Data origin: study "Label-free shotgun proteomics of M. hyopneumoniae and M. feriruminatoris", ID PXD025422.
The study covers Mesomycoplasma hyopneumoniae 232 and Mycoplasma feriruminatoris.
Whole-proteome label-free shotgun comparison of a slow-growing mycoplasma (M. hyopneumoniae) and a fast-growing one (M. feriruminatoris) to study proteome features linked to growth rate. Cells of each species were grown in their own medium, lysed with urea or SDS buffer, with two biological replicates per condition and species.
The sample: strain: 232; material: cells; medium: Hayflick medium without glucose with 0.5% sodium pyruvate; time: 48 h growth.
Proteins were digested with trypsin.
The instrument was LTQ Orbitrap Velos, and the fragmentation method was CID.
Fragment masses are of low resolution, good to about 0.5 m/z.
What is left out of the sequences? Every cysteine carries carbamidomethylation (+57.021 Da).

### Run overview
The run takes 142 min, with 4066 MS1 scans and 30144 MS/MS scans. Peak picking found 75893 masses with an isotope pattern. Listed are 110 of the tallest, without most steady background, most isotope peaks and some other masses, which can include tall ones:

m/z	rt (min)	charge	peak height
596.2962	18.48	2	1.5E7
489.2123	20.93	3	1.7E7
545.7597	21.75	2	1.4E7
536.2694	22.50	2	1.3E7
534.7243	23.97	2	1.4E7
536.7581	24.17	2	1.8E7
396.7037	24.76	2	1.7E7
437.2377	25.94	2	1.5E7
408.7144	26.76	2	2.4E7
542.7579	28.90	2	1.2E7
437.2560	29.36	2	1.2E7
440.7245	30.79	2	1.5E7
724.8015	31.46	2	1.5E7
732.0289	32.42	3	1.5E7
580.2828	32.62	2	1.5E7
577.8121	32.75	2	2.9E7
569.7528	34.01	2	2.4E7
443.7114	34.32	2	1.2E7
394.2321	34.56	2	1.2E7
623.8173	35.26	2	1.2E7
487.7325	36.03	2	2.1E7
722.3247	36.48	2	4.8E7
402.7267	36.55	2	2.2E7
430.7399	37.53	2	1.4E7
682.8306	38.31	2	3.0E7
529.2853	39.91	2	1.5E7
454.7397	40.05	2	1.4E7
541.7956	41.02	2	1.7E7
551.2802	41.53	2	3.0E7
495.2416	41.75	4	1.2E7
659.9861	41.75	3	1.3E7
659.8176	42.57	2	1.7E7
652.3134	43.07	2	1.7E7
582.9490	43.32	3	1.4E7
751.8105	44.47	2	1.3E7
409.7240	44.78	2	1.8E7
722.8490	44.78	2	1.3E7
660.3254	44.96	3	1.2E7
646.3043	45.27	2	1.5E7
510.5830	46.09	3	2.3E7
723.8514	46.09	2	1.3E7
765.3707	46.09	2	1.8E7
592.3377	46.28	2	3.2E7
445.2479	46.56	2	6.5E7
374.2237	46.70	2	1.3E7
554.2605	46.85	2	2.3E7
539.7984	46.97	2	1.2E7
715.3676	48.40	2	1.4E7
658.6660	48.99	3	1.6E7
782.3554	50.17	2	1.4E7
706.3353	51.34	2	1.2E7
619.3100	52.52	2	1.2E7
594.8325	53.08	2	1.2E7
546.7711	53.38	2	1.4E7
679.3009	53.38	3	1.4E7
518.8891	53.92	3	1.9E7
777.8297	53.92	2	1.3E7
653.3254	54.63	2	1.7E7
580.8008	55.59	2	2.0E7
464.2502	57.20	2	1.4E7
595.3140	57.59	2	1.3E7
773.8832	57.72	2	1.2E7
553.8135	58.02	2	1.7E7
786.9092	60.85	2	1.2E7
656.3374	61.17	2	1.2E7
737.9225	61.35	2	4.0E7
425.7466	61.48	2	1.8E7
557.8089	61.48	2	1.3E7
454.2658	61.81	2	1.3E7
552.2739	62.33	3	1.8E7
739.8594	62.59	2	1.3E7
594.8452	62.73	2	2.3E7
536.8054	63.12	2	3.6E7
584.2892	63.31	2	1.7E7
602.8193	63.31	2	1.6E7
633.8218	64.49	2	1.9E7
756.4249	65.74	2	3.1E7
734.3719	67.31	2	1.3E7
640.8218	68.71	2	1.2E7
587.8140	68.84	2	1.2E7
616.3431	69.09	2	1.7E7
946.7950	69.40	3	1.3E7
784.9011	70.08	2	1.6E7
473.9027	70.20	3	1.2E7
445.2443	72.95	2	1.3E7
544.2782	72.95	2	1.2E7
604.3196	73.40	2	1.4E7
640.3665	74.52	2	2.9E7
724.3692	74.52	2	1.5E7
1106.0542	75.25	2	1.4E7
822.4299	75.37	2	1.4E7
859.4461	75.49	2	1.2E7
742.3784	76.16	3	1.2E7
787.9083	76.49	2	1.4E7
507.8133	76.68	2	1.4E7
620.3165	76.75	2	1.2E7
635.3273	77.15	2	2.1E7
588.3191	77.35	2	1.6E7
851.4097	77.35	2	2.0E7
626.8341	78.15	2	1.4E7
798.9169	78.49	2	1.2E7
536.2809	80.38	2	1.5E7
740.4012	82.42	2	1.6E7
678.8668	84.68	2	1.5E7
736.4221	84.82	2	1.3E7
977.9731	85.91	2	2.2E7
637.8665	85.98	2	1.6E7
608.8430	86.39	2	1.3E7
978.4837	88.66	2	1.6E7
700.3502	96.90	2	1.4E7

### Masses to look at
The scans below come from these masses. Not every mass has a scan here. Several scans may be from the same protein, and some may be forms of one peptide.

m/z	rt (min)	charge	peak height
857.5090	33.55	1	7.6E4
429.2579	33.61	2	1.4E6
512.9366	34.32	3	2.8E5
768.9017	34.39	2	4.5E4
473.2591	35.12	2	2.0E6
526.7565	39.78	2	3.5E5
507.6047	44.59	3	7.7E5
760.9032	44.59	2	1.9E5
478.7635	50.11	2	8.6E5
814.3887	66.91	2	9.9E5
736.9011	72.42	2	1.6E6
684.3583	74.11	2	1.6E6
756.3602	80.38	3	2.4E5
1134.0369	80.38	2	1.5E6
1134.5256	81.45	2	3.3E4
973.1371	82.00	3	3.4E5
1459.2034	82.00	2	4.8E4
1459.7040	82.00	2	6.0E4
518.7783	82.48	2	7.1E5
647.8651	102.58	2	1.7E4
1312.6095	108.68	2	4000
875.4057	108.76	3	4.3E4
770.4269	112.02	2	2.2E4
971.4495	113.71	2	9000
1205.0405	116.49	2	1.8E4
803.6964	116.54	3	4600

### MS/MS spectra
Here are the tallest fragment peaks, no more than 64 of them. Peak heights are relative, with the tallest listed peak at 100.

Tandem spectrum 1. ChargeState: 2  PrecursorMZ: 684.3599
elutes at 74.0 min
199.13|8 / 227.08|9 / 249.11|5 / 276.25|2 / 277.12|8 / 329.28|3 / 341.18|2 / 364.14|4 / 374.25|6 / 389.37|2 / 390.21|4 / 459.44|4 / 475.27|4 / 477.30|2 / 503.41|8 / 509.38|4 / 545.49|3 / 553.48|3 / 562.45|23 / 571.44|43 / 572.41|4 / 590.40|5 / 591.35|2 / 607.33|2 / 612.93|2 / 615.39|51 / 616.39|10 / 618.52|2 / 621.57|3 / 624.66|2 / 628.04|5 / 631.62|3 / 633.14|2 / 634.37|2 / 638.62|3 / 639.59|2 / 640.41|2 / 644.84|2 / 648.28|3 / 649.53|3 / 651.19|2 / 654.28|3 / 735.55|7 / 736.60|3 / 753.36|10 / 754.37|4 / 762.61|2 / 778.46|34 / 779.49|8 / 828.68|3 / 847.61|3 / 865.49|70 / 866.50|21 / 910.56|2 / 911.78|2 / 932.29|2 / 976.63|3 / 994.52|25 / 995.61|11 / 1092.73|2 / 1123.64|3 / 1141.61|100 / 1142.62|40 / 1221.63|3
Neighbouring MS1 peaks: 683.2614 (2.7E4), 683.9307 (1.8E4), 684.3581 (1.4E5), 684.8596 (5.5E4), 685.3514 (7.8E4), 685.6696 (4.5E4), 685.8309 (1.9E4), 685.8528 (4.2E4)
Peak identities: y(2) +EK at 276.25 | y(3) +I at 389.37 | y(5) +PE at 615.39 | y(6) +Y at 778.46 | y(7) +S at 865.49 | y(8) +E at 994.52 | y(9) +F at 1141.61 | y(9)++ at 571.44 | y(10)++ +I at 628.04 | b(2) +II at 227.08 | b(3) +F at 374.25 | b(4) +E at 503.41 | b(5) +S at 590.40 | b(6) +Y at 753.36 | b(9) +PEI at 1092.73 | b(10) +E at 1221.63 | y(9)-H2O at 1123.64 | b(6)-H2O at 735.55 | a(4) at 475.27 | y(9)-H2O++ or a(5) at 562.45 | b(5) 13C at 591.35 | y(5) 13C at 616.39 | b(6)-H2O 13C at 736.60 | b(6) 13C at 754.37 | y(6) 13C at 779.49 | y(7) 13C at 866.50 | y(8) 13C at 995.61 | y(9) 13C at 1142.62
Match: IIFESYPEIEK 99%
Source protein: ABC transporter ATP binding protein (mhp611, Q5ZZU6, Mesomycoplasma hyopneumoniae)

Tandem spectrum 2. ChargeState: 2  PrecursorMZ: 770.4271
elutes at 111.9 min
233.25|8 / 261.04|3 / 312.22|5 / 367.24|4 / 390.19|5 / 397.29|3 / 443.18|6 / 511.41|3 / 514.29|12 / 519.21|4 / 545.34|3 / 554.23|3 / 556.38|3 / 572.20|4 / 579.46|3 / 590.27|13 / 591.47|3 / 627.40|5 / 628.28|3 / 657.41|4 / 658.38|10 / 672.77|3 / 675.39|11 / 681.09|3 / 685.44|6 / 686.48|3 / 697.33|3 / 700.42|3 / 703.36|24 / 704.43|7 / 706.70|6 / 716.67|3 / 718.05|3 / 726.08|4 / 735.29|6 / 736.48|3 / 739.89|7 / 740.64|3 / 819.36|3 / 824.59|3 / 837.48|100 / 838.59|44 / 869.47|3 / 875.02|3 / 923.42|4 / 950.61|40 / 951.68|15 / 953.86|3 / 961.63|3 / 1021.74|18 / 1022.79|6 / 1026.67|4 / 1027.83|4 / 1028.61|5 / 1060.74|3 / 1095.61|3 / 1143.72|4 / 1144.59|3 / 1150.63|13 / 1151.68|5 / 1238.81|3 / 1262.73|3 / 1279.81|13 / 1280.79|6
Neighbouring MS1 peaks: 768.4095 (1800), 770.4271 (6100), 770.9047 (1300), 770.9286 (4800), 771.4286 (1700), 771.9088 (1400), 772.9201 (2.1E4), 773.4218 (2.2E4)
Peak identities: y(3) +YGK at 367.24 | y(4) +F at 514.29 | y(5) +L at 627.40 | y(7) +PL at 837.48 | y(8) +L at 950.61 | y(9) +A at 1021.74 | y(9)++ at 511.41 | y(10) +E at 1150.63 | y(11) +E at 1279.81 | b(3) +FLE at 390.19 | b(4) +E at 519.21 | b(5) +A at 590.27 | b(6) +L at 703.36 | b(9) +PLL at 1026.67 | y(11)-NH3 at 1262.73 | b(5)-H2O at 572.20 | b(6)-H2O at 685.44 | a(2) at 233.25 | a(6) at 675.39 | b(5) 13C at 591.47 | b(6)-H2O 13C at 686.48 | b(6) 13C at 704.43 | y(7) 13C at 838.59 | y(8) 13C at 951.68 | y(9) 13C at 1022.79 | y(10) 13C at 1151.68 | y(11) 13C at 1280.79
Match: FLEEALPLLFYGK 99%
Source protein: ABC transporter ATP binding protein (mhp611, Q5ZZU6, Mesomycoplasma hyopneumoniae)

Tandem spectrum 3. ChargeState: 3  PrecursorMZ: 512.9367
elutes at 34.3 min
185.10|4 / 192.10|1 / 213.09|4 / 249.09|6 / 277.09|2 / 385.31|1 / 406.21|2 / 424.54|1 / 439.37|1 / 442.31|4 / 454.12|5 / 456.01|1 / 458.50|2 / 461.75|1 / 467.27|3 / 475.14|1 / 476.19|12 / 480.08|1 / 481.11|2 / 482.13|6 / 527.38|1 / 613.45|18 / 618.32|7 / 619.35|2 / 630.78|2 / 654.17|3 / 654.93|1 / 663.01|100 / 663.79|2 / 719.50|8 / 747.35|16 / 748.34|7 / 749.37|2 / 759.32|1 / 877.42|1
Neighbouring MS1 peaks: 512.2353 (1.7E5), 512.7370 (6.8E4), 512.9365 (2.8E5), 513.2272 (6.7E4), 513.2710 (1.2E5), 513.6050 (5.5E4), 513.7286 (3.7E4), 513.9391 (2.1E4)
Peak identities: y(10)++ at 613.45 | y(11)++ +V at 663.01 | y(11)+++ at 442.31 | y(12)++ +L at 719.50 | b(2) +VL at 213.09
Match: VLVGDHQQM(ox)QPIR 99%
Source protein: ABC transporter ATP binding protein (mhp611, Q5ZZU6, Mesomycoplasma hyopneumoniae)

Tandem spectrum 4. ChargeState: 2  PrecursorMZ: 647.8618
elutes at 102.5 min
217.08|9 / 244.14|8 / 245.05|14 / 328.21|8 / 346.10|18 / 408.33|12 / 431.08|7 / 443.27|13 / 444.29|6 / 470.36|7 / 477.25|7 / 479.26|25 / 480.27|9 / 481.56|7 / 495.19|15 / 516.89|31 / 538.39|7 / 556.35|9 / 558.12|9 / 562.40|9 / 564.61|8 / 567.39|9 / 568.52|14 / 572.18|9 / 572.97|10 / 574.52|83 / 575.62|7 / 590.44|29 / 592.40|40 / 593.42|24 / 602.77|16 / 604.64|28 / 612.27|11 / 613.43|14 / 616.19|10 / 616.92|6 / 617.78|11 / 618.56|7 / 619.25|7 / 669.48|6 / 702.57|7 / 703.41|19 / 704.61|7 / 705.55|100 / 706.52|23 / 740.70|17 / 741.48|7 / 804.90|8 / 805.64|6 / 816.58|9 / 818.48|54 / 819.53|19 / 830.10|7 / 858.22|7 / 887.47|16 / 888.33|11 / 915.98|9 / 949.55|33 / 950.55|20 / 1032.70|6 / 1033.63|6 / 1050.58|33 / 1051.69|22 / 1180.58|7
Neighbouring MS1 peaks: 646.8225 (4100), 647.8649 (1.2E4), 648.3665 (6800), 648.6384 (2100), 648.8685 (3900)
Peak identities: y(3) +FNK at 408.33 | y(4) +A at 479.26 | y(5) +L at 592.40 | y(6) +I at 705.55 | y(7) +I at 818.48 | y(8) +M at 949.55 | y(9) +T at 1050.58 | y(10)++ +P at 574.52 | b(2) +FP at 245.05 | b(3) +T at 346.10 | b(4) +M at 477.25 | b(5) +I at 590.44 | b(6) +I at 703.41 | b(7) +L at 816.58 | b(8) +A at 887.47 | y(2)-NH3 at 244.14 | y(9)-H2O at 1032.70 | y(9)-NH3 at 1033.63 | y(9)-H2O++ at 516.89 | b(3)-H2O at 328.21 | a(2) at 217.08 | y(4) 13C at 480.27 | b(6) 13C at 704.61 | y(6) 13C at 706.52 | y(7) 13C at 819.53 | b(8) 13C at 888.33 | y(8) 13C at 950.55 | y(9) 13C at 1051.69
Match: FPTMIILAFNK 90%
Source protein: ABC transporter ATP binding protein (mhp611, Q5ZZU6, Mesomycoplasma hyopneumoniae)

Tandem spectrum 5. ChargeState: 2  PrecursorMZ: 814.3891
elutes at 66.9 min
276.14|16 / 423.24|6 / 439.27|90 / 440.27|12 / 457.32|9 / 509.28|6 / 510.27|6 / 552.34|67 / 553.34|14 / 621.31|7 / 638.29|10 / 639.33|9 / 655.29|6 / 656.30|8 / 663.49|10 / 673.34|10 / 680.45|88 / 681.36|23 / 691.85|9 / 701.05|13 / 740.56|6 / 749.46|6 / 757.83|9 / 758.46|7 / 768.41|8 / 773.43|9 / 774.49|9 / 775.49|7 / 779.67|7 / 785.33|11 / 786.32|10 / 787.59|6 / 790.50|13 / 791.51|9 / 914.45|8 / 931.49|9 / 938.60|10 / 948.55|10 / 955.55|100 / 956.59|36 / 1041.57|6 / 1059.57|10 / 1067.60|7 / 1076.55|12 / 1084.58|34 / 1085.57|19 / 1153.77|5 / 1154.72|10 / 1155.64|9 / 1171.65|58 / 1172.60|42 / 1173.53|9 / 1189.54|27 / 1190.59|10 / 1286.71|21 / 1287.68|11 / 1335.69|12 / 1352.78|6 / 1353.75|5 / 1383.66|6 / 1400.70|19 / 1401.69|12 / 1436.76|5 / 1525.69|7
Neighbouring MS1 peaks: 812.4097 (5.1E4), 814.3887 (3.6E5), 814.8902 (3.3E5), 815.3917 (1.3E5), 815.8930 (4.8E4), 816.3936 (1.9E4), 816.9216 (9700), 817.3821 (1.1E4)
Peak identities: y(2) +TR at 276.14 | y(3) +Y at 439.27 | y(4) +L at 552.34 | y(5) +Q at 680.45 | y(7) +FQ at 955.55 | y(8) +E at 1084.58 | y(9) +S at 1171.65 | y(10) +D at 1286.71 | y(11) +N at 1400.70 | y(11)++ at 701.05 | y(12)++ +N at 757.83 | b(4) at 457.32 | b(6) +SE at 673.34 | b(8) +FQ at 948.55 | b(9) +Q at 1076.55 | b(10) +L at 1189.54 | b(11) +Y at 1352.78 | y(5)-NH3 at 663.49 | y(6)-H2O at 790.50 | y(7)-NH3 at 938.60 | y(8)-NH3 at 1067.60 | y(11)-NH3 at 1383.66 | y(11)-H2O++ at 691.85 | b(6)-H2O at 655.29 | b(6)-NH3 at 656.30 | b(8)-NH3 at 931.49 | b(9)-NH3 at 1059.57 | b(11)-NH3 at 1335.69 | b(12)-NH3 at 1436.76 | y(4) 13C at 553.34 | y(5) 13C at 681.36 | y(7) 13C at 956.59 | y(8) 13C at 1085.57 | y(9) 13C at 1172.60 | b(10) 13C at 1190.59 | y(10) 13C at 1287.68 | b(11) 13C at 1353.75 | y(11) 13C at 1401.69
Match: LNNDSEFQQLYTR 99%
Source protein: ABC transporter ATP binding protein (mhp611, Q5ZZU6, Mesomycoplasma hyopneumoniae)

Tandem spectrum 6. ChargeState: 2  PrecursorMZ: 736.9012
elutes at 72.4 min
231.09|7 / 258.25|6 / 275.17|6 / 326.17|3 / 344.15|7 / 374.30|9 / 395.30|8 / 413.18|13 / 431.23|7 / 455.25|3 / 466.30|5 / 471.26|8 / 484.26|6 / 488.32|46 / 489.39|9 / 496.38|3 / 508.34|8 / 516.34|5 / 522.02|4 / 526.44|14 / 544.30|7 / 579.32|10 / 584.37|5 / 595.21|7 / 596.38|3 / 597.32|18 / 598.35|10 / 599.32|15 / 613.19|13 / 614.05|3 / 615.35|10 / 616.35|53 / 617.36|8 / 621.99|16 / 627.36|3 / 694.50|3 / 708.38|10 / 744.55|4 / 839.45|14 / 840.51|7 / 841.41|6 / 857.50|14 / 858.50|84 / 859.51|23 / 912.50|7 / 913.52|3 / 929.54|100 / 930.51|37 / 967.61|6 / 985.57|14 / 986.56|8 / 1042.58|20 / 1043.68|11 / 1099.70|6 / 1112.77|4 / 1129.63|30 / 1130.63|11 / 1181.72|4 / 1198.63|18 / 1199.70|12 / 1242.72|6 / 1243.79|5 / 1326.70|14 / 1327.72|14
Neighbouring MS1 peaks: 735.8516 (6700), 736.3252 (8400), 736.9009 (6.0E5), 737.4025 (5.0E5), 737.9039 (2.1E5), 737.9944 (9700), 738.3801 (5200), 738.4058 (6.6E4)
Peak identities: y(2) +QK at 275.17 | y(3) +V at 374.30 | y(4) +N at 488.32 | y(5) +Q at 616.35 | y(7) +EL at 858.50 | y(8) +A at 929.54 | y(9) +L at 1042.58 | y(9)++ at 522.02 | y(10) +S at 1129.63 | y(11) +L at 1242.72 | y(11)++ at 621.99 | b(2) +TE at 231.09 | b(3) +L at 344.15 | b(4) +S at 431.23 | b(5) +L at 544.30 | b(6) +A at 615.35 | b(8) +EL at 857.50 | b(9) +Q at 985.57 | b(10) +N at 1099.70 | b(11) +V at 1198.63 | b(12) +Q at 1326.70 | y(2)-NH3 at 258.25 | y(4)-NH3 at 471.26 | y(5)-NH3 at 599.32 | y(8)-NH3 at 912.50 | b(3)-H2O at 326.17 | b(4)-H2O at 413.18 | b(5)-H2O at 526.44 | b(6)-H2O at 597.32 | b(8)-H2O at 839.45 | b(9)-H2O at 967.61 | b(11)-NH3 at 1181.72 | a(5) at 516.34 | y(4) 13C at 489.39 | y(5) 13C at 617.36 | y(7) 13C at 859.51 | y(8)-NH3 13C at 913.52 | y(8) 13C at 930.51 | b(9) 13C at 986.56 | y(9) 13C at 1043.68 | y(10) 13C at 1130.63 | b(11) 13C at 1199.70 | y(11) 13C at 1243.79 | b(12) 13C at 1327.72
Match: TELSLAELQNVQK 99%
Source protein: ABC transporter ATP binding protein (mhp611, Q5ZZU6, Mesomycoplasma hyopneumoniae)

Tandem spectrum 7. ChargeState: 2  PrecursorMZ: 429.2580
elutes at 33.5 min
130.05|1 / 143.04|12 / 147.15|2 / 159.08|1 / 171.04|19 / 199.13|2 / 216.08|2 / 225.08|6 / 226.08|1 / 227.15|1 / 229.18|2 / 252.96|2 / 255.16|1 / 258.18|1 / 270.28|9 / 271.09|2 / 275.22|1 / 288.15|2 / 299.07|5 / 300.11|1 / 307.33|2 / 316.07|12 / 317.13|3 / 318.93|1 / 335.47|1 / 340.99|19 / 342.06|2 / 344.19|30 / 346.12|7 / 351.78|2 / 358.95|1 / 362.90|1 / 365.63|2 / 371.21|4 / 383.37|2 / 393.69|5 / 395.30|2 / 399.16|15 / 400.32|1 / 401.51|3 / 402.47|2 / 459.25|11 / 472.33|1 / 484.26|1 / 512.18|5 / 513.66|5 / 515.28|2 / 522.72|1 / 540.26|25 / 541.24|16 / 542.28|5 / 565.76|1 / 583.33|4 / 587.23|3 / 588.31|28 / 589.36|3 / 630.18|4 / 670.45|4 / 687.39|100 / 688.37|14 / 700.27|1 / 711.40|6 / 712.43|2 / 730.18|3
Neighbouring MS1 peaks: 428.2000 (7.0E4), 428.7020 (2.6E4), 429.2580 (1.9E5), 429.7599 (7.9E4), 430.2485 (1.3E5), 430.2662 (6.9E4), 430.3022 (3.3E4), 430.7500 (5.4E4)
Peak identities: y(1) +K at 147.15 | y(3) +AQ at 346.12 | y(4) +I at 459.25 | y(5) +E at 588.31 | y(6) +V at 687.39 | y(6)++ at 344.19 | y(7)++ +V at 393.69 | b(2) +AV at 171.04 | b(3) +V at 270.28 | b(4) +E at 399.16 | b(5) +I at 512.18 | b(6) +A at 583.33 | b(7) +Q at 711.40 | a(2) at 143.04 | a(4) at 371.21 | b(4) 13C at 400.32 | y(5) 13C at 589.36 | y(6) 13C at 688.37 | b(7) 13C at 712.43
Match: AVVEIAQK 99%
Source protein: ABC transporter ATP binding protein (mhp611, Q5ZZU6, Mesomycoplasma hyopneumoniae)

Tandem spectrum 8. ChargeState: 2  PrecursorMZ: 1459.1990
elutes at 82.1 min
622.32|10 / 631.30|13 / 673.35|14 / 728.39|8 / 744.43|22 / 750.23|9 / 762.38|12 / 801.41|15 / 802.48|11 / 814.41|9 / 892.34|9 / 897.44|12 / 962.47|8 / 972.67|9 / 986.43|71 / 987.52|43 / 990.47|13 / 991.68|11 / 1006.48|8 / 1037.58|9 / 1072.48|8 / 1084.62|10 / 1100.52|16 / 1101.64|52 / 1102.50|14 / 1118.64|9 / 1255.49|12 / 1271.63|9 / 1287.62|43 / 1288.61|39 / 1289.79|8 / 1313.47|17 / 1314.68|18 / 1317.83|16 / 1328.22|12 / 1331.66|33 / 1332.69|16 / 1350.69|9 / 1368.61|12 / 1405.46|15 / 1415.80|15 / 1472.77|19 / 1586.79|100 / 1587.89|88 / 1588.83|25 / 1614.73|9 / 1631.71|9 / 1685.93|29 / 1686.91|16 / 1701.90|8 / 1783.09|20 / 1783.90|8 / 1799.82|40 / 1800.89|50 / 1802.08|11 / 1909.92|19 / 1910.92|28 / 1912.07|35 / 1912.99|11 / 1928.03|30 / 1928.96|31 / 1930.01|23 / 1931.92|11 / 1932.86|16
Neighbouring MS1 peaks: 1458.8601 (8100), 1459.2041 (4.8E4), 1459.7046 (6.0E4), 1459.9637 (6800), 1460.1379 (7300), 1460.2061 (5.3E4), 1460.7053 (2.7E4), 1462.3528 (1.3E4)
Peak identities: y(6) at 673.35 | y(7) +Q at 801.41 | y(9) +GQ at 986.43 | y(10) +D at 1101.64 | y(11) +W at 1287.62 | y(12) +Q at 1415.80 | y(13) +G at 1472.77 | y(14) +N at 1586.79 | y(15) +V at 1685.93 | y(16) +N at 1799.82 | y(17) +Q at 1928.03 | b(7) at 762.38 | b(9) +EV at 990.47 | b(10) +Q at 1118.64 | b(12) +NV at 1331.66 | b(17) at 1931.92 | y(10)-NH3 at 1084.62 | y(17)-H2O at 1909.92 | y(17)-NH3 at 1910.92 | b(6)-H2O at 631.30 | b(7)-H2O at 744.43 | b(9)-H2O at 972.67 | b(10)-H2O at 1100.52 | b(12)-H2O at 1313.47 | b(12)-NH3 at 1314.68 | a(9) at 962.47 | y(9) 13C at 987.52 | y(10) 13C at 1102.50 | y(11) 13C at 1288.61 | b(12) 13C at 1332.69 | y(14) 13C at 1587.89 | y(15) 13C at 1686.91 | y(16) 13C at 1800.89 | y(17)-NH3 13C at 1912.07 | y(17) 13C at 1928.96 | b(17) 13C at 1932.86
Match: FEGTDVIEVQNVNGQWDGQQNLVEAK 90%
Source protein: ABC transporter ATP binding protein (mhp611, Q5ZZU6, Mesomycoplasma hyopneumoniae)

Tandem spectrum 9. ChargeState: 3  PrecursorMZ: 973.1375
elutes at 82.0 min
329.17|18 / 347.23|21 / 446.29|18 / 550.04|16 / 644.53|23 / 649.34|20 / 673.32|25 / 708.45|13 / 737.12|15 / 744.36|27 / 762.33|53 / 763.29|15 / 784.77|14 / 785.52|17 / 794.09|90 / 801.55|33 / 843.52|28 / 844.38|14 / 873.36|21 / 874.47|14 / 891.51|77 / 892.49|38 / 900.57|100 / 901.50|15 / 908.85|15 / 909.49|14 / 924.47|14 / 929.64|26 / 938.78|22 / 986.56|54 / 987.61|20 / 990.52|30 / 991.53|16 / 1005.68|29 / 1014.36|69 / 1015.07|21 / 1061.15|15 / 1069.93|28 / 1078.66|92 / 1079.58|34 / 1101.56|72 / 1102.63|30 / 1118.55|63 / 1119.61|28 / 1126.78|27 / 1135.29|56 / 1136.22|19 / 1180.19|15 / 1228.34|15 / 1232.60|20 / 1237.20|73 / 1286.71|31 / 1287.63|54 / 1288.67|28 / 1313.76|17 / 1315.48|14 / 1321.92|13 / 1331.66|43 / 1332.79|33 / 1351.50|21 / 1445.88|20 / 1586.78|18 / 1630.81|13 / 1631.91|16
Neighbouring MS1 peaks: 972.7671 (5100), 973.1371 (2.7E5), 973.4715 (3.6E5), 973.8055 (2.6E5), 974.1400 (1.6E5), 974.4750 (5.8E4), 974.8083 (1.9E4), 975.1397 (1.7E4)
The same neutral mass as scan 8, at another charge and at about the same time. Recurring here: that scan's b(10), b(12), y(6), y(7), y(9), y(10), y(11) and y(14).
Peak identities: y(3) +EAK at 347.23 | y(4) +V at 446.29 | y(6) +NL at 673.32 | y(7) +Q at 801.55 | y(8) +Q at 929.64 | y(9) +G at 986.56 | y(10) +D at 1101.56 | y(11) +W at 1287.63 | y(11)++ at 644.53 | y(12)++ +Q at 708.45 | y(13)++ +G at 737.12 | y(14) +N at 1586.78 | y(14)++ at 794.09 | y(15)++ +V at 843.52 | y(16)++ +N at 900.57 | y(18)++ +VQ at 1014.36 | y(19)++ +E at 1078.66 | y(20)++ +I at 1135.29 | b(6) at 649.34 | b(7) +I at 762.33 | b(8) +E at 891.51 | b(9) +V at 990.52 | b(10) +Q at 1118.55 | b(11) +N at 1232.60 | b(12) +V at 1331.66 | b(15) +NGQ at 1630.81 | b(16)++ +W at 908.85 | b(21)++ at 1180.19 | y(3)-H2O at 329.17 | b(7)-H2O at 744.36 | b(8)-H2O at 873.36 | b(7) 13C at 763.29 | b(8)-H2O 13C at 874.47 | b(8) 13C at 892.49 | y(9) 13C at 987.61 | b(9) 13C at 991.53 | y(10) 13C at 1102.63 | b(10) 13C at 1119.61 | y(11) 13C at 1288.67 | b(12) 13C at 1332.79 | b(15) 13C at 1631.91
Match: FEGTDVIEVQNVNGQWDGQQNLVEAK 99%
Source protein: ABC transporter ATP binding protein (mhp611, Q5ZZU6, Mesomycoplasma hyopneumoniae)

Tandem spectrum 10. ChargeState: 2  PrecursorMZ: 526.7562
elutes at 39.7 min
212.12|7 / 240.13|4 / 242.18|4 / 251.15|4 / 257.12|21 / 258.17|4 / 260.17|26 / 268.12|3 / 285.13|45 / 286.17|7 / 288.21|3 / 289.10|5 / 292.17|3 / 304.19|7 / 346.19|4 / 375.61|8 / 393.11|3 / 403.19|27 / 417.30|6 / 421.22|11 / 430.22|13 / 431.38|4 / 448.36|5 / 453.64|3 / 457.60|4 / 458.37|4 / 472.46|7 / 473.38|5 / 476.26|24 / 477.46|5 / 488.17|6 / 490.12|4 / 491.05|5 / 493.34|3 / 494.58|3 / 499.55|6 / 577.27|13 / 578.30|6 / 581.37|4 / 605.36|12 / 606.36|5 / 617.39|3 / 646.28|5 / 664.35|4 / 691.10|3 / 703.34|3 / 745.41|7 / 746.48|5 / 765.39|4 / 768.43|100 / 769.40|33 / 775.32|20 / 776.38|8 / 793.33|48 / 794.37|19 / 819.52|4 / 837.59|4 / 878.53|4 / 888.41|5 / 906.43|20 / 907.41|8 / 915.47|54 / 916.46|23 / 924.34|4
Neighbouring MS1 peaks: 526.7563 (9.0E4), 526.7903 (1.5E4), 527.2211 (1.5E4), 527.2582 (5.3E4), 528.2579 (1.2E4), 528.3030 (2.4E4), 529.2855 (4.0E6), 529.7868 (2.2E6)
Peak identities: y(2) +LK at 260.17 | y(4) +SE at 476.26 | y(5) +E at 605.36 | y(6) +Y at 768.43 | y(7) +F at 915.47 | b(2) +HF at 285.13 | b(3) +Y at 448.36 | b(4) +E at 577.27 | b(5) +S at 664.35 | b(6) +E at 793.33 | b(7) +L at 906.43 | y(2)-H2O at 242.18 | b(3)-H2O at 430.22 | b(5)-H2O at 646.28 | b(6)-H2O at 775.32 | b(7)-H2O at 888.41 | a(2) at 257.12 | b(3)-H2O 13C at 431.38 | b(4) 13C at 578.30 | y(5) 13C at 606.36 | y(6) 13C at 769.40 | b(6)-H2O 13C at 776.38 | b(6) 13C at 794.37 | b(7) 13C at 907.41 | y(7) 13C at 916.46
Match: HFYESELK 99%
Source protein: ABC transporter ATP binding protein (mhp611, Q5ZZU6, Mesomycoplasma hyopneumoniae)

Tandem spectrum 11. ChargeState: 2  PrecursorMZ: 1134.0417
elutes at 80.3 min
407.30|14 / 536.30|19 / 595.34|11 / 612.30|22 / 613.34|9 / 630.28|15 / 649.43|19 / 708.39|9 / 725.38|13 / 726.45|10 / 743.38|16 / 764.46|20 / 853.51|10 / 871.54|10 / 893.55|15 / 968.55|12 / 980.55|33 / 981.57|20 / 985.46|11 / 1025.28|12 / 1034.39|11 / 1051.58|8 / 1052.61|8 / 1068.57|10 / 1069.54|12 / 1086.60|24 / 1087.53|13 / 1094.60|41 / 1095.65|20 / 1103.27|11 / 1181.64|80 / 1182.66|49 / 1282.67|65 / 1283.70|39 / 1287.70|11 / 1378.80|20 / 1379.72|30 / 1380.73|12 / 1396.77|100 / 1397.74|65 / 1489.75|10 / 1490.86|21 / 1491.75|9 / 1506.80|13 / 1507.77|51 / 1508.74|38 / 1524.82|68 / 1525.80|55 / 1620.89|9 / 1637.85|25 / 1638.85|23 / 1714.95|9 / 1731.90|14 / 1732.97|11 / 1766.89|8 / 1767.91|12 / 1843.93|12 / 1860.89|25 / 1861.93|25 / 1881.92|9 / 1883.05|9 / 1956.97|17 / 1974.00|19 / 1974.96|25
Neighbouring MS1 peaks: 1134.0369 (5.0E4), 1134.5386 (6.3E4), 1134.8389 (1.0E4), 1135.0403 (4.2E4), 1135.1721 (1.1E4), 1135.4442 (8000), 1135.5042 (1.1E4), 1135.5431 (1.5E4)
Peak identities: y(3) +IFK at 407.30 | y(4) +E at 536.30 | y(5) +L at 649.43 | y(6) +D at 764.46 | y(7) +E at 893.55 | y(8) +S at 980.55 | y(9) +N at 1094.60 | y(10) +S at 1181.64 | y(11) +T at 1282.67 | y(12) +N at 1396.77 | y(13) +Q at 1524.82 | y(14) +I at 1637.85 | y(15) +E at 1766.89 | y(16) +D at 1881.92 | b(6) at 630.28 | b(7) +I at 743.38 | b(8) +Q at 871.54 | b(9) +N at 985.46 | b(10) +T at 1086.60 | b(12) +SN at 1287.70 | b(16) at 1731.90 | b(17) +E at 1860.89 | b(18) +I at 1974.00 | y(12)-H2O at 1378.80 | y(12)-NH3 at 1379.72 | y(13)-H2O at 1506.80 | y(13)-NH3 at 1507.77 | y(14)-NH3 at 1620.89 | b(6)-H2O at 612.30 | b(7)-H2O at 725.38 | b(8)-H2O at 853.51 | b(9)-NH3 at 968.55 | b(10)-H2O at 1068.57 | b(10)-NH3 at 1069.54 | b(17)-NH3 at 1843.93 | b(18)-NH3 at 1956.97 | y(8) 13C at 981.57 | b(10) 13C at 1087.53 | y(9) 13C at 1095.65 | y(10) 13C at 1182.66 | y(11) 13C at 1283.70 | y(12)-NH3 13C at 1380.73 | y(12) 13C at 1397.74 | y(13)-NH3 13C at 1508.74 | y(13) 13C at 1525.80 | y(14) 13C at 1638.85 | b(16) 13C at 1732.97 | b(17) 13C at 1861.93 | y(16) 13C at 1883.05 | b(18) 13C at 1974.96
Match: SINADEIQNTSNSEDLEIFK 99%
Source protein: ABC transporter ATP binding protein (mhp611, Q5ZZU6, Mesomycoplasma hyopneumoniae)

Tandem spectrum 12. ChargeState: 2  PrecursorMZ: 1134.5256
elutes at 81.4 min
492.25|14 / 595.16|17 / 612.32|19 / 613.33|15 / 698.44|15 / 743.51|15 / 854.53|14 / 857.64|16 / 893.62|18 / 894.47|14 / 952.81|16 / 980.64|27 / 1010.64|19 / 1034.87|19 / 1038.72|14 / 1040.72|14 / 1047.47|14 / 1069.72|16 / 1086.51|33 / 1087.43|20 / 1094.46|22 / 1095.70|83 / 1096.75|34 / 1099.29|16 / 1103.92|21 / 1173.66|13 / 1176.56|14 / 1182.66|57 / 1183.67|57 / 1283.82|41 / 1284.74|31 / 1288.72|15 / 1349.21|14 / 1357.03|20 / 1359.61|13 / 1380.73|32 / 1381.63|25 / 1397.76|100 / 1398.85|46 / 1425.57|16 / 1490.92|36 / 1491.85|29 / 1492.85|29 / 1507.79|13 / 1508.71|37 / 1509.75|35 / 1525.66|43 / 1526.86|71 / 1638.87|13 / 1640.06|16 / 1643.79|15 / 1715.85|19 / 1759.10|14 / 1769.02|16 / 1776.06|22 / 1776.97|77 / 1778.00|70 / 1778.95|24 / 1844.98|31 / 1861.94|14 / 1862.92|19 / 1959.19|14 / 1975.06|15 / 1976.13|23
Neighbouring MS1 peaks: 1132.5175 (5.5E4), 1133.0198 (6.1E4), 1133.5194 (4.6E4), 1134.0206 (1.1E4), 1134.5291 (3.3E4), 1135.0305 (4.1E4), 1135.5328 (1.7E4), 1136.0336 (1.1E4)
Relative to scan 11, this peptide measures about 0.97 Da heavier. Recurring here: scan 11's b(7), b(10), y(7) and y(8).
Peak identities: y(7) at 893.62 | y(8) +S at 980.64 | y(9) +N(deam) at 1095.70 | y(10) +S at 1182.66 | y(11) +T at 1283.82 | y(12) +N at 1397.76 | y(13) +Q at 1525.66 | y(14) +I at 1638.87 | y(18)++ at 1034.87 | b(7) at 743.51 | b(10) +QNT at 1086.51 | b(11) +S at 1173.66 | b(12) +N(deam) at 1288.72 | b(17) at 1861.94 | b(18) +I at 1975.06 | y(13)-H2O at 1507.79 | b(6)-H2O at 612.32 | b(8)-NH3 at 854.53 | b(10)-NH3 at 1069.72 | b(16)-NH3 at 1715.85 | b(10) 13C at 1087.43 | y(9) 13C at 1096.75 | y(11) 13C at 1284.74 | y(12) 13C at 1398.85 | y(14) 13C at 1640.06 | b(17) 13C at 1862.92
Match: SINADEIQNTSN(deam)SEDLEIFK 98%
Source protein: ABC transporter ATP binding protein (mhp611, Q5ZZU6, Mesomycoplasma hyopneumoniae)

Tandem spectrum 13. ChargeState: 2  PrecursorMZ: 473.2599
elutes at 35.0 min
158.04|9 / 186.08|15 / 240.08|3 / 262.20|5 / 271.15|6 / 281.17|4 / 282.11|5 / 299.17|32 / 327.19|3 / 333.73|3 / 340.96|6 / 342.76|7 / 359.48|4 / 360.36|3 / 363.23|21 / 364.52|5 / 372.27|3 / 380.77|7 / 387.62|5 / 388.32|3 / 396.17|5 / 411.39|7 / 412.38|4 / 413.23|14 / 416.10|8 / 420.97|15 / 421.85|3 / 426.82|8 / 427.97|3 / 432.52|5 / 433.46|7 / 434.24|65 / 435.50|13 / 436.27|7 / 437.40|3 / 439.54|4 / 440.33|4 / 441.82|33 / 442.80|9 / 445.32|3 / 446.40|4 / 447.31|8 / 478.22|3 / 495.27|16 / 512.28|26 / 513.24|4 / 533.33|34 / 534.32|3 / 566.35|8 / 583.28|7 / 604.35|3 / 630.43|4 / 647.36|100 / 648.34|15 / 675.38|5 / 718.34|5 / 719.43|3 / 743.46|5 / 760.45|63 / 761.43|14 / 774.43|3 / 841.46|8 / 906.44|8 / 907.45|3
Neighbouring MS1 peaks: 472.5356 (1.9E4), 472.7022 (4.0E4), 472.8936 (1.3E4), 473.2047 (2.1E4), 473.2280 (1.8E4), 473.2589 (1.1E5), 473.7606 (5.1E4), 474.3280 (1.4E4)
Peak identities: y(2) +SR at 262.20 | y(3) +T at 363.23 | y(4) +A at 434.24 | y(5) +V at 533.33 | y(6) +N at 647.36 | y(7) +L at 760.45 | y(7)++ at 380.77 | b(2) +NA at 186.08 | b(3) +L at 299.17 | b(4) +N at 413.23 | b(5) +V at 512.28 | b(6) +A at 583.28 | y(6)-NH3 at 630.43 | b(3)-H2O at 281.17 | b(3)-NH3 at 282.11 | b(4)-NH3 at 396.17 | b(5)-NH3 at 495.27 | b(6)-NH3 at 566.35 | a(3) at 271.15 | a(2) or y(1)-NH3 at 158.04 | b(5) 13C at 513.24 | y(5) 13C at 534.32 | y(6) 13C at 648.34 | y(7) 13C at 761.43
Match: NALNVATSR 99%
Source protein: ABC transporter ATP binding protein (mhp611, Q5ZZU6, Mesomycoplasma hyopneumoniae)

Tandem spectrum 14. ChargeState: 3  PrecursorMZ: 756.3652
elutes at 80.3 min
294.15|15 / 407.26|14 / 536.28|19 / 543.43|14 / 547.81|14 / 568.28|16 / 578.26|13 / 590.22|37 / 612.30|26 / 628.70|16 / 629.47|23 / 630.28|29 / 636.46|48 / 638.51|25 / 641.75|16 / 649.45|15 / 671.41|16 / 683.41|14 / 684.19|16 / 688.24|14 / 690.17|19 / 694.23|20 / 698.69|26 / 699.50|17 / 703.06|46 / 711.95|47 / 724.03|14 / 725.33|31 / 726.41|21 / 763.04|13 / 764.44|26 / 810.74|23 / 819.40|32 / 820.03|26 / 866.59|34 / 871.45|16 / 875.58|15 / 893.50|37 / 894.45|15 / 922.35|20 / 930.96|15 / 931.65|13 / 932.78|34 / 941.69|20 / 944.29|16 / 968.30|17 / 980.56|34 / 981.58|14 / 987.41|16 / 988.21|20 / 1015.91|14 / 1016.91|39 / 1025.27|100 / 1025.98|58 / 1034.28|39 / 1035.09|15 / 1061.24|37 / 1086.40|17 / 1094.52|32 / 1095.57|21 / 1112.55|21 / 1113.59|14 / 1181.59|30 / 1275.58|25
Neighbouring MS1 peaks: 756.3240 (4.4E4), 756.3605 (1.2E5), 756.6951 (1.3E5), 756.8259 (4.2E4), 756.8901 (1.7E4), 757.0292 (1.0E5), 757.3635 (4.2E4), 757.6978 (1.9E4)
The same neutral mass as scan 11, in a different charge state and at about the same time. The peaks in common include that scan's y(3), y(4), y(5), y(6), y(7), y(8), y(9) and y(10).
Peak identities: y(2) +FK at 294.15 | y(3) +I at 407.26 | y(4) +E at 536.28 | y(5) +L at 649.45 | y(6) +D at 764.44 | y(7) +E at 893.50 | y(8) +S at 980.56 | y(9) +N at 1094.52 | y(9)++ at 547.81 | y(10) +S at 1181.59 | y(11)++ +T at 641.75 | y(13)++ +QN at 763.04 | y(14)++ +I at 819.40 | y(16)++ +DE at 941.69 | y(18)++ +NA at 1034.28 | b(6) at 630.28 | b(8) +IQ at 871.45 | b(10) +NT at 1086.40 | b(16)++ at 866.59 | b(17)++ +E at 930.96 | b(18)++ +I at 987.41 | b(19)++ +F at 1061.24 | b(6)-H2O at 612.30 | b(7)-H2O at 725.33 | b(11)-H2O++ at 578.26 | y(7) 13C at 894.45 | y(8) 13C at 981.58 | y(9) 13C at 1095.57
Match: SINADEIQNTSNSEDLEIFK 90%
Source protein: ABC transporter ATP binding protein (mhp611, Q5ZZU6, Mesomycoplasma hyopneumoniae)

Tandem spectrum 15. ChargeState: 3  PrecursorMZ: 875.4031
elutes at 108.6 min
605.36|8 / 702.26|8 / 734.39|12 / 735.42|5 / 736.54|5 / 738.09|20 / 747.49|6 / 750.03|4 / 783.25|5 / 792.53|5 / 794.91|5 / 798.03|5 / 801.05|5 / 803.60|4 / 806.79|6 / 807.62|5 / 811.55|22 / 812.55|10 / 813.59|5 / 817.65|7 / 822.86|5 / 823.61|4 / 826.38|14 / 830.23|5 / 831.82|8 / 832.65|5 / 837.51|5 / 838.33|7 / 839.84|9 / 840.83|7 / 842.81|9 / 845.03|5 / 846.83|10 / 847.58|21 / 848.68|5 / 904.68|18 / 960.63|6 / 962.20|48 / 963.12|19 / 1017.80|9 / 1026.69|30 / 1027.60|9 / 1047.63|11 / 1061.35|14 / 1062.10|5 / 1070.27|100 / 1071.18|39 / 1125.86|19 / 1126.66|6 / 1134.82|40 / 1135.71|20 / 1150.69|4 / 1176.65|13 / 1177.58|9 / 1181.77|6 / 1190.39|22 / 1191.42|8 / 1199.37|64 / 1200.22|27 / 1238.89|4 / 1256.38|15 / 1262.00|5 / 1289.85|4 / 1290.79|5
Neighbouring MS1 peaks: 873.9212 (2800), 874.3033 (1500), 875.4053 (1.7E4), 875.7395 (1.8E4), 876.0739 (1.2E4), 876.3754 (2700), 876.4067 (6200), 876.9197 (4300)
Peak identities: y(5) at 605.36 | y(6) +E at 734.39 | y(7) +L at 847.58 | y(8) +I at 960.63 | y(9) +S at 1047.63 | y(10) +E at 1176.65 | y(11) +I at 1289.85 | y(13)++ +AN at 738.09 | y(14)++ +F at 811.55 | y(15)++ +A at 846.83 | y(16)++ +D at 904.68 | y(17)++ +D at 962.20 | y(18)++ +E at 1026.69 | y(19)++ +S at 1070.27 | y(20)++ +E at 1134.82 | y(21)++ +E at 1199.37 | y(22)++ +N at 1256.38 | b(6) at 702.26 | b(10) at 1150.69 | y(6) 13C at 735.42 | y(7) 13C at 848.68 | y(10) 13C at 1177.58
Match: INEESEDDAFANIESILEYAHSK 99%
Source protein: ABC transporter ATP binding protein (mhp611, Q5ZZU6, Mesomycoplasma hyopneumoniae)

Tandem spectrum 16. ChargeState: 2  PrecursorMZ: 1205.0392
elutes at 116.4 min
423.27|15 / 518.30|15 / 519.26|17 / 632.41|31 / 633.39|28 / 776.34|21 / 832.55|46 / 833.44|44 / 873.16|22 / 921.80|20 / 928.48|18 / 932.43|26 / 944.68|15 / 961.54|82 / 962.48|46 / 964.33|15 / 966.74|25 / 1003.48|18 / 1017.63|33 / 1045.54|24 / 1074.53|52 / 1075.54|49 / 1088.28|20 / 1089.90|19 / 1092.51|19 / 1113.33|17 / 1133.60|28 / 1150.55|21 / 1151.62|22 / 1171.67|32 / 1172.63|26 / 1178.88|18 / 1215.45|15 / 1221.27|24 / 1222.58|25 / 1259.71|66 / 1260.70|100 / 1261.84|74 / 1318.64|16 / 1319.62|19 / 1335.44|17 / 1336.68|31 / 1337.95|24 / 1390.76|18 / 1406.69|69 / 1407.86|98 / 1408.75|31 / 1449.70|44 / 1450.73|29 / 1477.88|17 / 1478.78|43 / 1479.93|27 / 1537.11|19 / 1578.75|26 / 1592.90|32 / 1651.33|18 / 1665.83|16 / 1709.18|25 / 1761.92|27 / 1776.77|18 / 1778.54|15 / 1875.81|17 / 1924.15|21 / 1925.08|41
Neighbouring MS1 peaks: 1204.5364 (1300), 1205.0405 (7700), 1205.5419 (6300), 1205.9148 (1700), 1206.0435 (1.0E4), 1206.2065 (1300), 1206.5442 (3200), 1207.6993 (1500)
Compared with scan 15, the neutral mass is about 215.12 Da lighter. Recurring here: scan 15's b(10). Shifted by that mass: that scan's y(6) to 519.26 (y(4) here), y(7) to 632.41 (y(5) here), y(9) to 832.55 (y(7) here), y(10) to 961.54 (y(8) here), y(11) to 1074.53 (y(9) here).
Peak identities: y(4) at 519.26 | y(5) +L at 632.41 | y(7) +SI at 832.55 | y(8) +E at 961.54 | y(9) +I at 1074.53 | y(11) +AN at 1259.71 | y(12) +F at 1406.69 | y(13) +A at 1477.88 | y(14) +D at 1592.90 | y(17) +SED at 1924.15 | b(8) at 932.43 | b(9) +A at 1003.48 | b(10) +F at 1150.55 | b(12) +AN at 1335.44 | b(10)-NH3 at 1133.60 | b(12)-NH3 at 1318.64 | y(8) 13C at 962.48
Match: INEESEDDAFANIESILEYAH 99%
Source protein: ABC transporter ATP binding protein (mhp611, Q5ZZU6, Mesomycoplasma hyopneumoniae)

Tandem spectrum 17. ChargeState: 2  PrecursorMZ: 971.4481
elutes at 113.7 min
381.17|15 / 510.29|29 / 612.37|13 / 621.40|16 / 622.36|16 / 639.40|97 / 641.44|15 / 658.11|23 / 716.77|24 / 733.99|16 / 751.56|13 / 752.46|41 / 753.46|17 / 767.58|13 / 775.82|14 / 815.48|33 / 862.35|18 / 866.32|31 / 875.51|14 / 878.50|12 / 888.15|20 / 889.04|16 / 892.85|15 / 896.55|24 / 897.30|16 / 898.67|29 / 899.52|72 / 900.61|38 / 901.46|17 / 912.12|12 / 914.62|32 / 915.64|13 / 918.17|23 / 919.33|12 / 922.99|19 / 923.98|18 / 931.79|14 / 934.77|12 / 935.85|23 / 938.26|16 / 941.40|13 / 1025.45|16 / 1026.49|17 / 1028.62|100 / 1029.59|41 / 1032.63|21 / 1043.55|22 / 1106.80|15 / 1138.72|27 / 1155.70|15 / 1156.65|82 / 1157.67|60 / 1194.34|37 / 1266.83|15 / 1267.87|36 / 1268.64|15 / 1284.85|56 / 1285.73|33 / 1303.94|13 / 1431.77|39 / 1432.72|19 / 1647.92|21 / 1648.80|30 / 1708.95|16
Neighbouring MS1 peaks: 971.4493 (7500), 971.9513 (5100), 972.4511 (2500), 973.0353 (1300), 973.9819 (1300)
Peak identities: y(3) +FSK at 381.17 | y(4) +E at 510.29 | y(5) +E at 639.40 | y(6) +I at 752.46 | y(7) +F at 899.52 | y(8) +E at 1028.62 | y(9) +Q at 1156.65 | y(10) +Q at 1284.85 | y(11) +F at 1431.77 | y(13) +TD at 1647.92 | b(7) at 914.62 | b(8) +E at 1043.55 | b(13) at 1708.95 | y(5)-H2O at 621.40 | y(5)-NH3 at 622.36 | b(7)-H2O at 896.55 | b(8)-H2O at 1025.45 | b(8)-NH3 at 1026.49 | y(6) 13C at 753.46 | y(7) 13C at 900.61 | b(7) 13C at 915.64 | y(8) 13C at 1029.59 | y(9) 13C at 1157.67 | y(10) 13C at 1285.73
Match: FFTDFQQEFIEEFSK 99%
Source protein: ABC transporter ATP binding protein (mhp611, Q5ZZU6, Mesomycoplasma hyopneumoniae)

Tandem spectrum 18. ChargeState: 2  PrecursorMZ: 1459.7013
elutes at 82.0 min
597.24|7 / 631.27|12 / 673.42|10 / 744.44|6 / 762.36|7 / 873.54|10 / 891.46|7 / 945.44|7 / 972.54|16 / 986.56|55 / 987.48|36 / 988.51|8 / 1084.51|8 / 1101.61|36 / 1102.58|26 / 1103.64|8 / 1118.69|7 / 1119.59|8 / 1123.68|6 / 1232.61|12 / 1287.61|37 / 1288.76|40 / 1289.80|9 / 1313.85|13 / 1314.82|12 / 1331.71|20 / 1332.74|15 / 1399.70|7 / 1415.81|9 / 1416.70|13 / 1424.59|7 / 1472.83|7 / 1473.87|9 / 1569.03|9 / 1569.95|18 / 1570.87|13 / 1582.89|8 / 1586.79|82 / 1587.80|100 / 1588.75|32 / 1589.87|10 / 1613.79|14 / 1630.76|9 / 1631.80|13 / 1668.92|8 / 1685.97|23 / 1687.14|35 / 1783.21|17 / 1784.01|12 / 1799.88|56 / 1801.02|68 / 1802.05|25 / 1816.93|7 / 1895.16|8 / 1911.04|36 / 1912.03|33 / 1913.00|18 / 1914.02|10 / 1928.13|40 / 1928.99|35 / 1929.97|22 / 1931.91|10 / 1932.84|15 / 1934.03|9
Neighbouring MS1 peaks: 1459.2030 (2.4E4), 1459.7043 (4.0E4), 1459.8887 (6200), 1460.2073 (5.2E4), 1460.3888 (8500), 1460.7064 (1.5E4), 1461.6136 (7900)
Peak identities: y(6) at 673.42 | y(9) +GQQ at 986.56 | y(10) +D at 1101.61 | y(11) +W at 1287.61 | y(12) +Q at 1415.81 | y(13) +G at 1472.83 | y(14) +N at 1586.79 | y(15) +V at 1685.97 | y(16) +N at 1799.88 | y(17) +Q at 1928.13 | b(7) at 762.36 | b(8) +E at 891.46 | b(10) +VQ at 1118.69 | b(11) +N at 1232.61 | b(12) +V at 1331.71 | b(15) +NGQ at 1630.76 | b(16) +W at 1816.93 | b(17) +D at 1931.91 | y(10)-NH3 at 1084.51 | y(15)-NH3 at 1668.92 | b(6)-H2O at 631.27 | b(7)-H2O at 744.44 | b(8)-H2O at 873.54 | b(9)-H2O at 972.54 | b(15)-NH3 at 1613.79 | y(9) 13C at 987.48 | y(10) 13C at 1102.58 | b(12) 13C at 1332.74 | y(14) 13C at 1587.80 | y(16) 13C at 1801.02 | y(17) 13C at 1928.99
Match: FEGTDVIEVQNVNGQWDGQQNLVEAK picked at isotope +1 45% / FEGTDVIEVQNVN(deam)GQWDGQQNLVEAK 15% / FEGTDVIEVQNVNGQWDGQQ(deam)NLVEAK 10% / FEGTDVIEVQNVNGQWDGQQN(deam)LVEAK 5%
Either deamidation, or the instrument picked a heavier isotope.
Source protein: ABC transporter ATP binding protein (mhp611, Q5ZZU6, Mesomycoplasma hyopneumoniae), if the peptide is right

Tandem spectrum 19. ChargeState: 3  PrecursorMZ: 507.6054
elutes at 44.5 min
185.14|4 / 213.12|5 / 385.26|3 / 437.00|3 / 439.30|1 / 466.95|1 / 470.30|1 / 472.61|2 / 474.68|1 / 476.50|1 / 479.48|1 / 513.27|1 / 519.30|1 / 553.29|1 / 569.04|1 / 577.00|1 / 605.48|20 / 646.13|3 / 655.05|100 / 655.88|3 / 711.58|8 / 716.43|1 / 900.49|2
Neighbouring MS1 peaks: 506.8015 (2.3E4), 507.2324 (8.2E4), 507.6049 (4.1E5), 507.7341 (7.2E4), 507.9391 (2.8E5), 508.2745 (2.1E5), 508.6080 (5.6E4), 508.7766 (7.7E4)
Compared with scan 3, the neutral mass is about 15.99 Da lighter. Recurring here: that scan's b(2). Shifted by that mass, divided by the ion's charge: that scan's y(10)++ to 605.48, y(11)++ to 655.05, y(11)+++ to 437.00, y(12)++ to 711.58.
Peak identities: y(3) +PIR at 385.26 | y(7) at 900.49 | y(10)++ +GDH at 605.48 | y(11)++ +V at 655.05 | y(11)+++ at 437.00 | y(12)++ +L at 711.58 | b(2) +VL at 213.12
Match: VLVGDHQQMQPIR 99%
Source protein: ABC transporter ATP binding protein (mhp611, Q5ZZU6, Mesomycoplasma hyopneumoniae)

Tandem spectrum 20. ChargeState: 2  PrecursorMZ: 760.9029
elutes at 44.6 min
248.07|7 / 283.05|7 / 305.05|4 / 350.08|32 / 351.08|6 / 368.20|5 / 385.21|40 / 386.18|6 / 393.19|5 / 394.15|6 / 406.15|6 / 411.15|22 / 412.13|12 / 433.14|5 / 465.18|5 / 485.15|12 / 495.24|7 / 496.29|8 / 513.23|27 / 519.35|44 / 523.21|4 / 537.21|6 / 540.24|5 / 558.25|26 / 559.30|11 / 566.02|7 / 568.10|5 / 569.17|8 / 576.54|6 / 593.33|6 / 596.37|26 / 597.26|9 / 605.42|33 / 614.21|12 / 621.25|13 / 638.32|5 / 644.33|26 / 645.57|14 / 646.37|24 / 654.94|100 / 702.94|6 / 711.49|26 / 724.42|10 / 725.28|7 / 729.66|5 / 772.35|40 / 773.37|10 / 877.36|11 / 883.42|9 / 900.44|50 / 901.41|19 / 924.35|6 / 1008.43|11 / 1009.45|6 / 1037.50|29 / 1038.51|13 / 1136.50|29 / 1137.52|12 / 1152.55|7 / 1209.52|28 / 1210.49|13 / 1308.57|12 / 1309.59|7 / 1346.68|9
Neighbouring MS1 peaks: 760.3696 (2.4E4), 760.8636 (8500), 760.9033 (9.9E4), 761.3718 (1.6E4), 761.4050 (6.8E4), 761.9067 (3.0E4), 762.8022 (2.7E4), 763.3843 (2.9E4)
The same neutral mass as scan 19, in a different charge state and at about the same time. Shared peaks include scan 19's y(3), y(7), y(10)++, y(11)++ and y(12)++.
Peak identities: y(3) +PIR at 385.21 | y(4) +Q at 513.23 | y(5) +M at 644.33 | y(6) +Q at 772.35 | y(7) +Q at 900.44 | y(8) +H at 1037.50 | y(8)++ at 519.35 | y(9) +D at 1152.55 | y(10) +G at 1209.52 | y(10)++ at 605.42 | y(11) +V at 1308.57 | y(11)++ at 654.94 | y(12)++ +L at 711.49 | b(6) at 621.25 | b(8) +QQ at 877.36 | b(9) +M at 1008.43 | b(10) +Q at 1136.50 | b(12) +PI at 1346.68 | y(3)-NH3 at 368.20 | y(4)-H2O at 495.24 | y(4)-NH3 at 496.29 | y(7)-NH3 at 883.42 | y(10)-H2O++ at 596.37 | a(6) at 593.33 | y(3) 13C at 386.18 | y(6) 13C at 773.37 | y(7) 13C at 901.41 | b(9) 13C at 1009.45 | y(8) 13C at 1038.51 | b(10) 13C at 1137.52 | y(10) 13C at 1210.49 | y(11) 13C at 1309.59
Match: VLVGDHQQMQPIR 99%
Source protein: ABC transporter ATP binding protein (mhp611, Q5ZZU6, Mesomycoplasma hyopneumoniae)

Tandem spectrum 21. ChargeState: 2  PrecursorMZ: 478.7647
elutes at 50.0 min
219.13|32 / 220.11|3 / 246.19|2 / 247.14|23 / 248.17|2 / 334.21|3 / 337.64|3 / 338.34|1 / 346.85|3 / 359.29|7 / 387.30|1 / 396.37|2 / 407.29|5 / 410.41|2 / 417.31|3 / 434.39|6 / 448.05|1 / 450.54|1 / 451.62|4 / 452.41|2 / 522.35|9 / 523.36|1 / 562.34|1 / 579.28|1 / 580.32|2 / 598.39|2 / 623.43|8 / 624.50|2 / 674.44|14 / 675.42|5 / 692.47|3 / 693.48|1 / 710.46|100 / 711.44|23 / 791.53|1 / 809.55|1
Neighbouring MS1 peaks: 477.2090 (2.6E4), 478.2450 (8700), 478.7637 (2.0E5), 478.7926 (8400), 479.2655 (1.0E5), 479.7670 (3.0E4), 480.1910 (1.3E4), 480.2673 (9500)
Peak identities: y(2) +AR at 246.19 | y(3) +I at 359.29 | y(4) +Y at 522.35 | y(5) +T at 623.43 | y(6) +S at 710.46 | b(2) +FV at 247.14 | b(3) +S at 334.21 | b(6) +TYI at 711.44 | y(6)-H2O at 692.47 | y(6)-H2O++ at 346.85 | y(7)-H2O++ at 396.37 | b(4)-H2O at 417.31 | a(2) at 219.13 | a(4) at 407.29 | y(4) 13C at 523.36 | y(5) 13C at 624.50
Match: FVSTYIAR 99%
Source protein: ABC transporter ATP binding protein (mhp611, Q5ZZU6, Mesomycoplasma hyopneumoniae)

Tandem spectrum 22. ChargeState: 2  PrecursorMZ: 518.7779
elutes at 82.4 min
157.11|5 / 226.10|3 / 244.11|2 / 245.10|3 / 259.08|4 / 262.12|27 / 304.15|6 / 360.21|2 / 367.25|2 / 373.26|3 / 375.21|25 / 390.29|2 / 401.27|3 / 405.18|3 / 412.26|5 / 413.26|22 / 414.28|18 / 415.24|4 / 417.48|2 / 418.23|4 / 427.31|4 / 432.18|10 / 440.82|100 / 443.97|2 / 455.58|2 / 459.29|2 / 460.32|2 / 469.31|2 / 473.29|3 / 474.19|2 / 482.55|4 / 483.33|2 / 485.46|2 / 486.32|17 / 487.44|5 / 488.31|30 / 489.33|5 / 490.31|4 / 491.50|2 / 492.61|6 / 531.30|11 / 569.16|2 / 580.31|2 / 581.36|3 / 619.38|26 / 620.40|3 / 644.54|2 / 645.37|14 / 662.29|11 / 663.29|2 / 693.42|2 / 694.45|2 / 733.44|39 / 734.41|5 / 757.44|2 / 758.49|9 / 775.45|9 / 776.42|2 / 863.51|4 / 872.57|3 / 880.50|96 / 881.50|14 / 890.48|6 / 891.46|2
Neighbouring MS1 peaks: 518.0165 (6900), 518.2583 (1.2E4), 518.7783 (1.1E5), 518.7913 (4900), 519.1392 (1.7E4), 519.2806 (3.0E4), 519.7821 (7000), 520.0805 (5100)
Peak identities: y(2) +DK at 262.12 | y(3) +L at 375.21 | y(5) +IM at 619.38 | y(6) +N at 733.44 | y(7) +F at 880.50 | y(7)++ at 440.82 | b(2) +GV at 157.11 | b(3) +F at 304.15 | b(4) +N at 418.23 | b(5) +I at 531.30 | b(6) +M at 662.29 | b(7) +L at 775.45 | b(8) +D at 890.48 | y(2)-H2O at 244.11 | y(4)-H2O at 488.31 | y(7)-NH3 at 863.51 | b(4)-NH3 at 401.27 | b(6)-NH3 at 645.37 | b(7)-H2O at 757.44 | b(7)-NH3 at 758.49 | y(5) 13C at 620.40 | b(6) 13C at 663.29 | y(6) 13C at 734.41 | b(7) 13C at 776.42 | y(7) 13C at 881.50 | b(8) 13C at 891.46
Match: GVFNIMLDK 99%
Source protein: ABC transporter ATP binding protein (mhp611, Q5ZZU6, Mesomycoplasma hyopneumoniae)

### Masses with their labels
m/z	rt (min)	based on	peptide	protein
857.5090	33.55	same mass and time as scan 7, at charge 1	AVVEIAQK	mhp611
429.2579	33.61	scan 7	AVVEIAQK	mhp611
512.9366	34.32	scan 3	VLVGDHQQM(ox)QPIR	mhp611
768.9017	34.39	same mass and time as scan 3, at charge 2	VLVGDHQQM(ox)QPIR	mhp611
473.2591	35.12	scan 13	NALNVATSR	mhp611
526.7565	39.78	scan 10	HFYESELK	mhp611
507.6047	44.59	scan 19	VLVGDHQQMQPIR	mhp611
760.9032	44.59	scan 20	VLVGDHQQMQPIR	mhp611
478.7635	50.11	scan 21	FVSTYIAR	mhp611
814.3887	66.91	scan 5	LNNDSEFQQLYTR	mhp611
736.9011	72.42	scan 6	TELSLAELQNVQK	mhp611
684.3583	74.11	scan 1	IIFESYPEIEK	mhp611
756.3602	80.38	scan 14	SINADEIQNTSNSEDLEIFK	mhp611
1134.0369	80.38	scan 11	SINADEIQNTSNSEDLEIFK	mhp611
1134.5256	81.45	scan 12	SINADEIQNTSN(deam)SEDLEIFK	mhp611
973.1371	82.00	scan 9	FEGTDVIEVQNVNGQWDGQQNLVEAK	mhp611
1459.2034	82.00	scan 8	FEGTDVIEVQNVNGQWDGQQNLVEAK	mhp611
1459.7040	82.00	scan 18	FEGTDVIEVQNVNGQWDGQQNLVEAK picked at isotope +1 (only a guess)	mhp611, if the peptide is right
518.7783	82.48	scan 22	GVFNIMLDK	mhp611
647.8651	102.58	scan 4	FPTMIILAFNK	mhp611
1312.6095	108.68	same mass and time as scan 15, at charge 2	INEESEDDAFANIESILEYAHSK	mhp611
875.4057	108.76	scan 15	INEESEDDAFANIESILEYAHSK	mhp611
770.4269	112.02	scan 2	FLEEALPLLFYGK	mhp611
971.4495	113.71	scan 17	FFTDFQQEFIEEFSK	mhp611
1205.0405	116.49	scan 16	INEESEDDAFANIESILEYAH	mhp611
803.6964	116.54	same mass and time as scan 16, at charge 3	INEESEDDAFANIESILEYAH	mhp611

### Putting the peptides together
- Scans 1, 2, 3, 4, 5, 6, 7, 8, 9, 10, 11, 12, 13, 14, 15, 16, 17, 19, 20, 21 and 22: 16 peptides of ABC transporter ATP binding protein (mhp611, Q5ZZU6, Mesomycoplasma hyopneumoniae). These scans cover residues 605-617, 676-688, 691-703, 709-740, 756-763, 770-803, 808-818, 827-837, 872-879, 884-892, 902-921, 943-955 and 958-972 of its 1066 residues. Scan 18 may belong here too.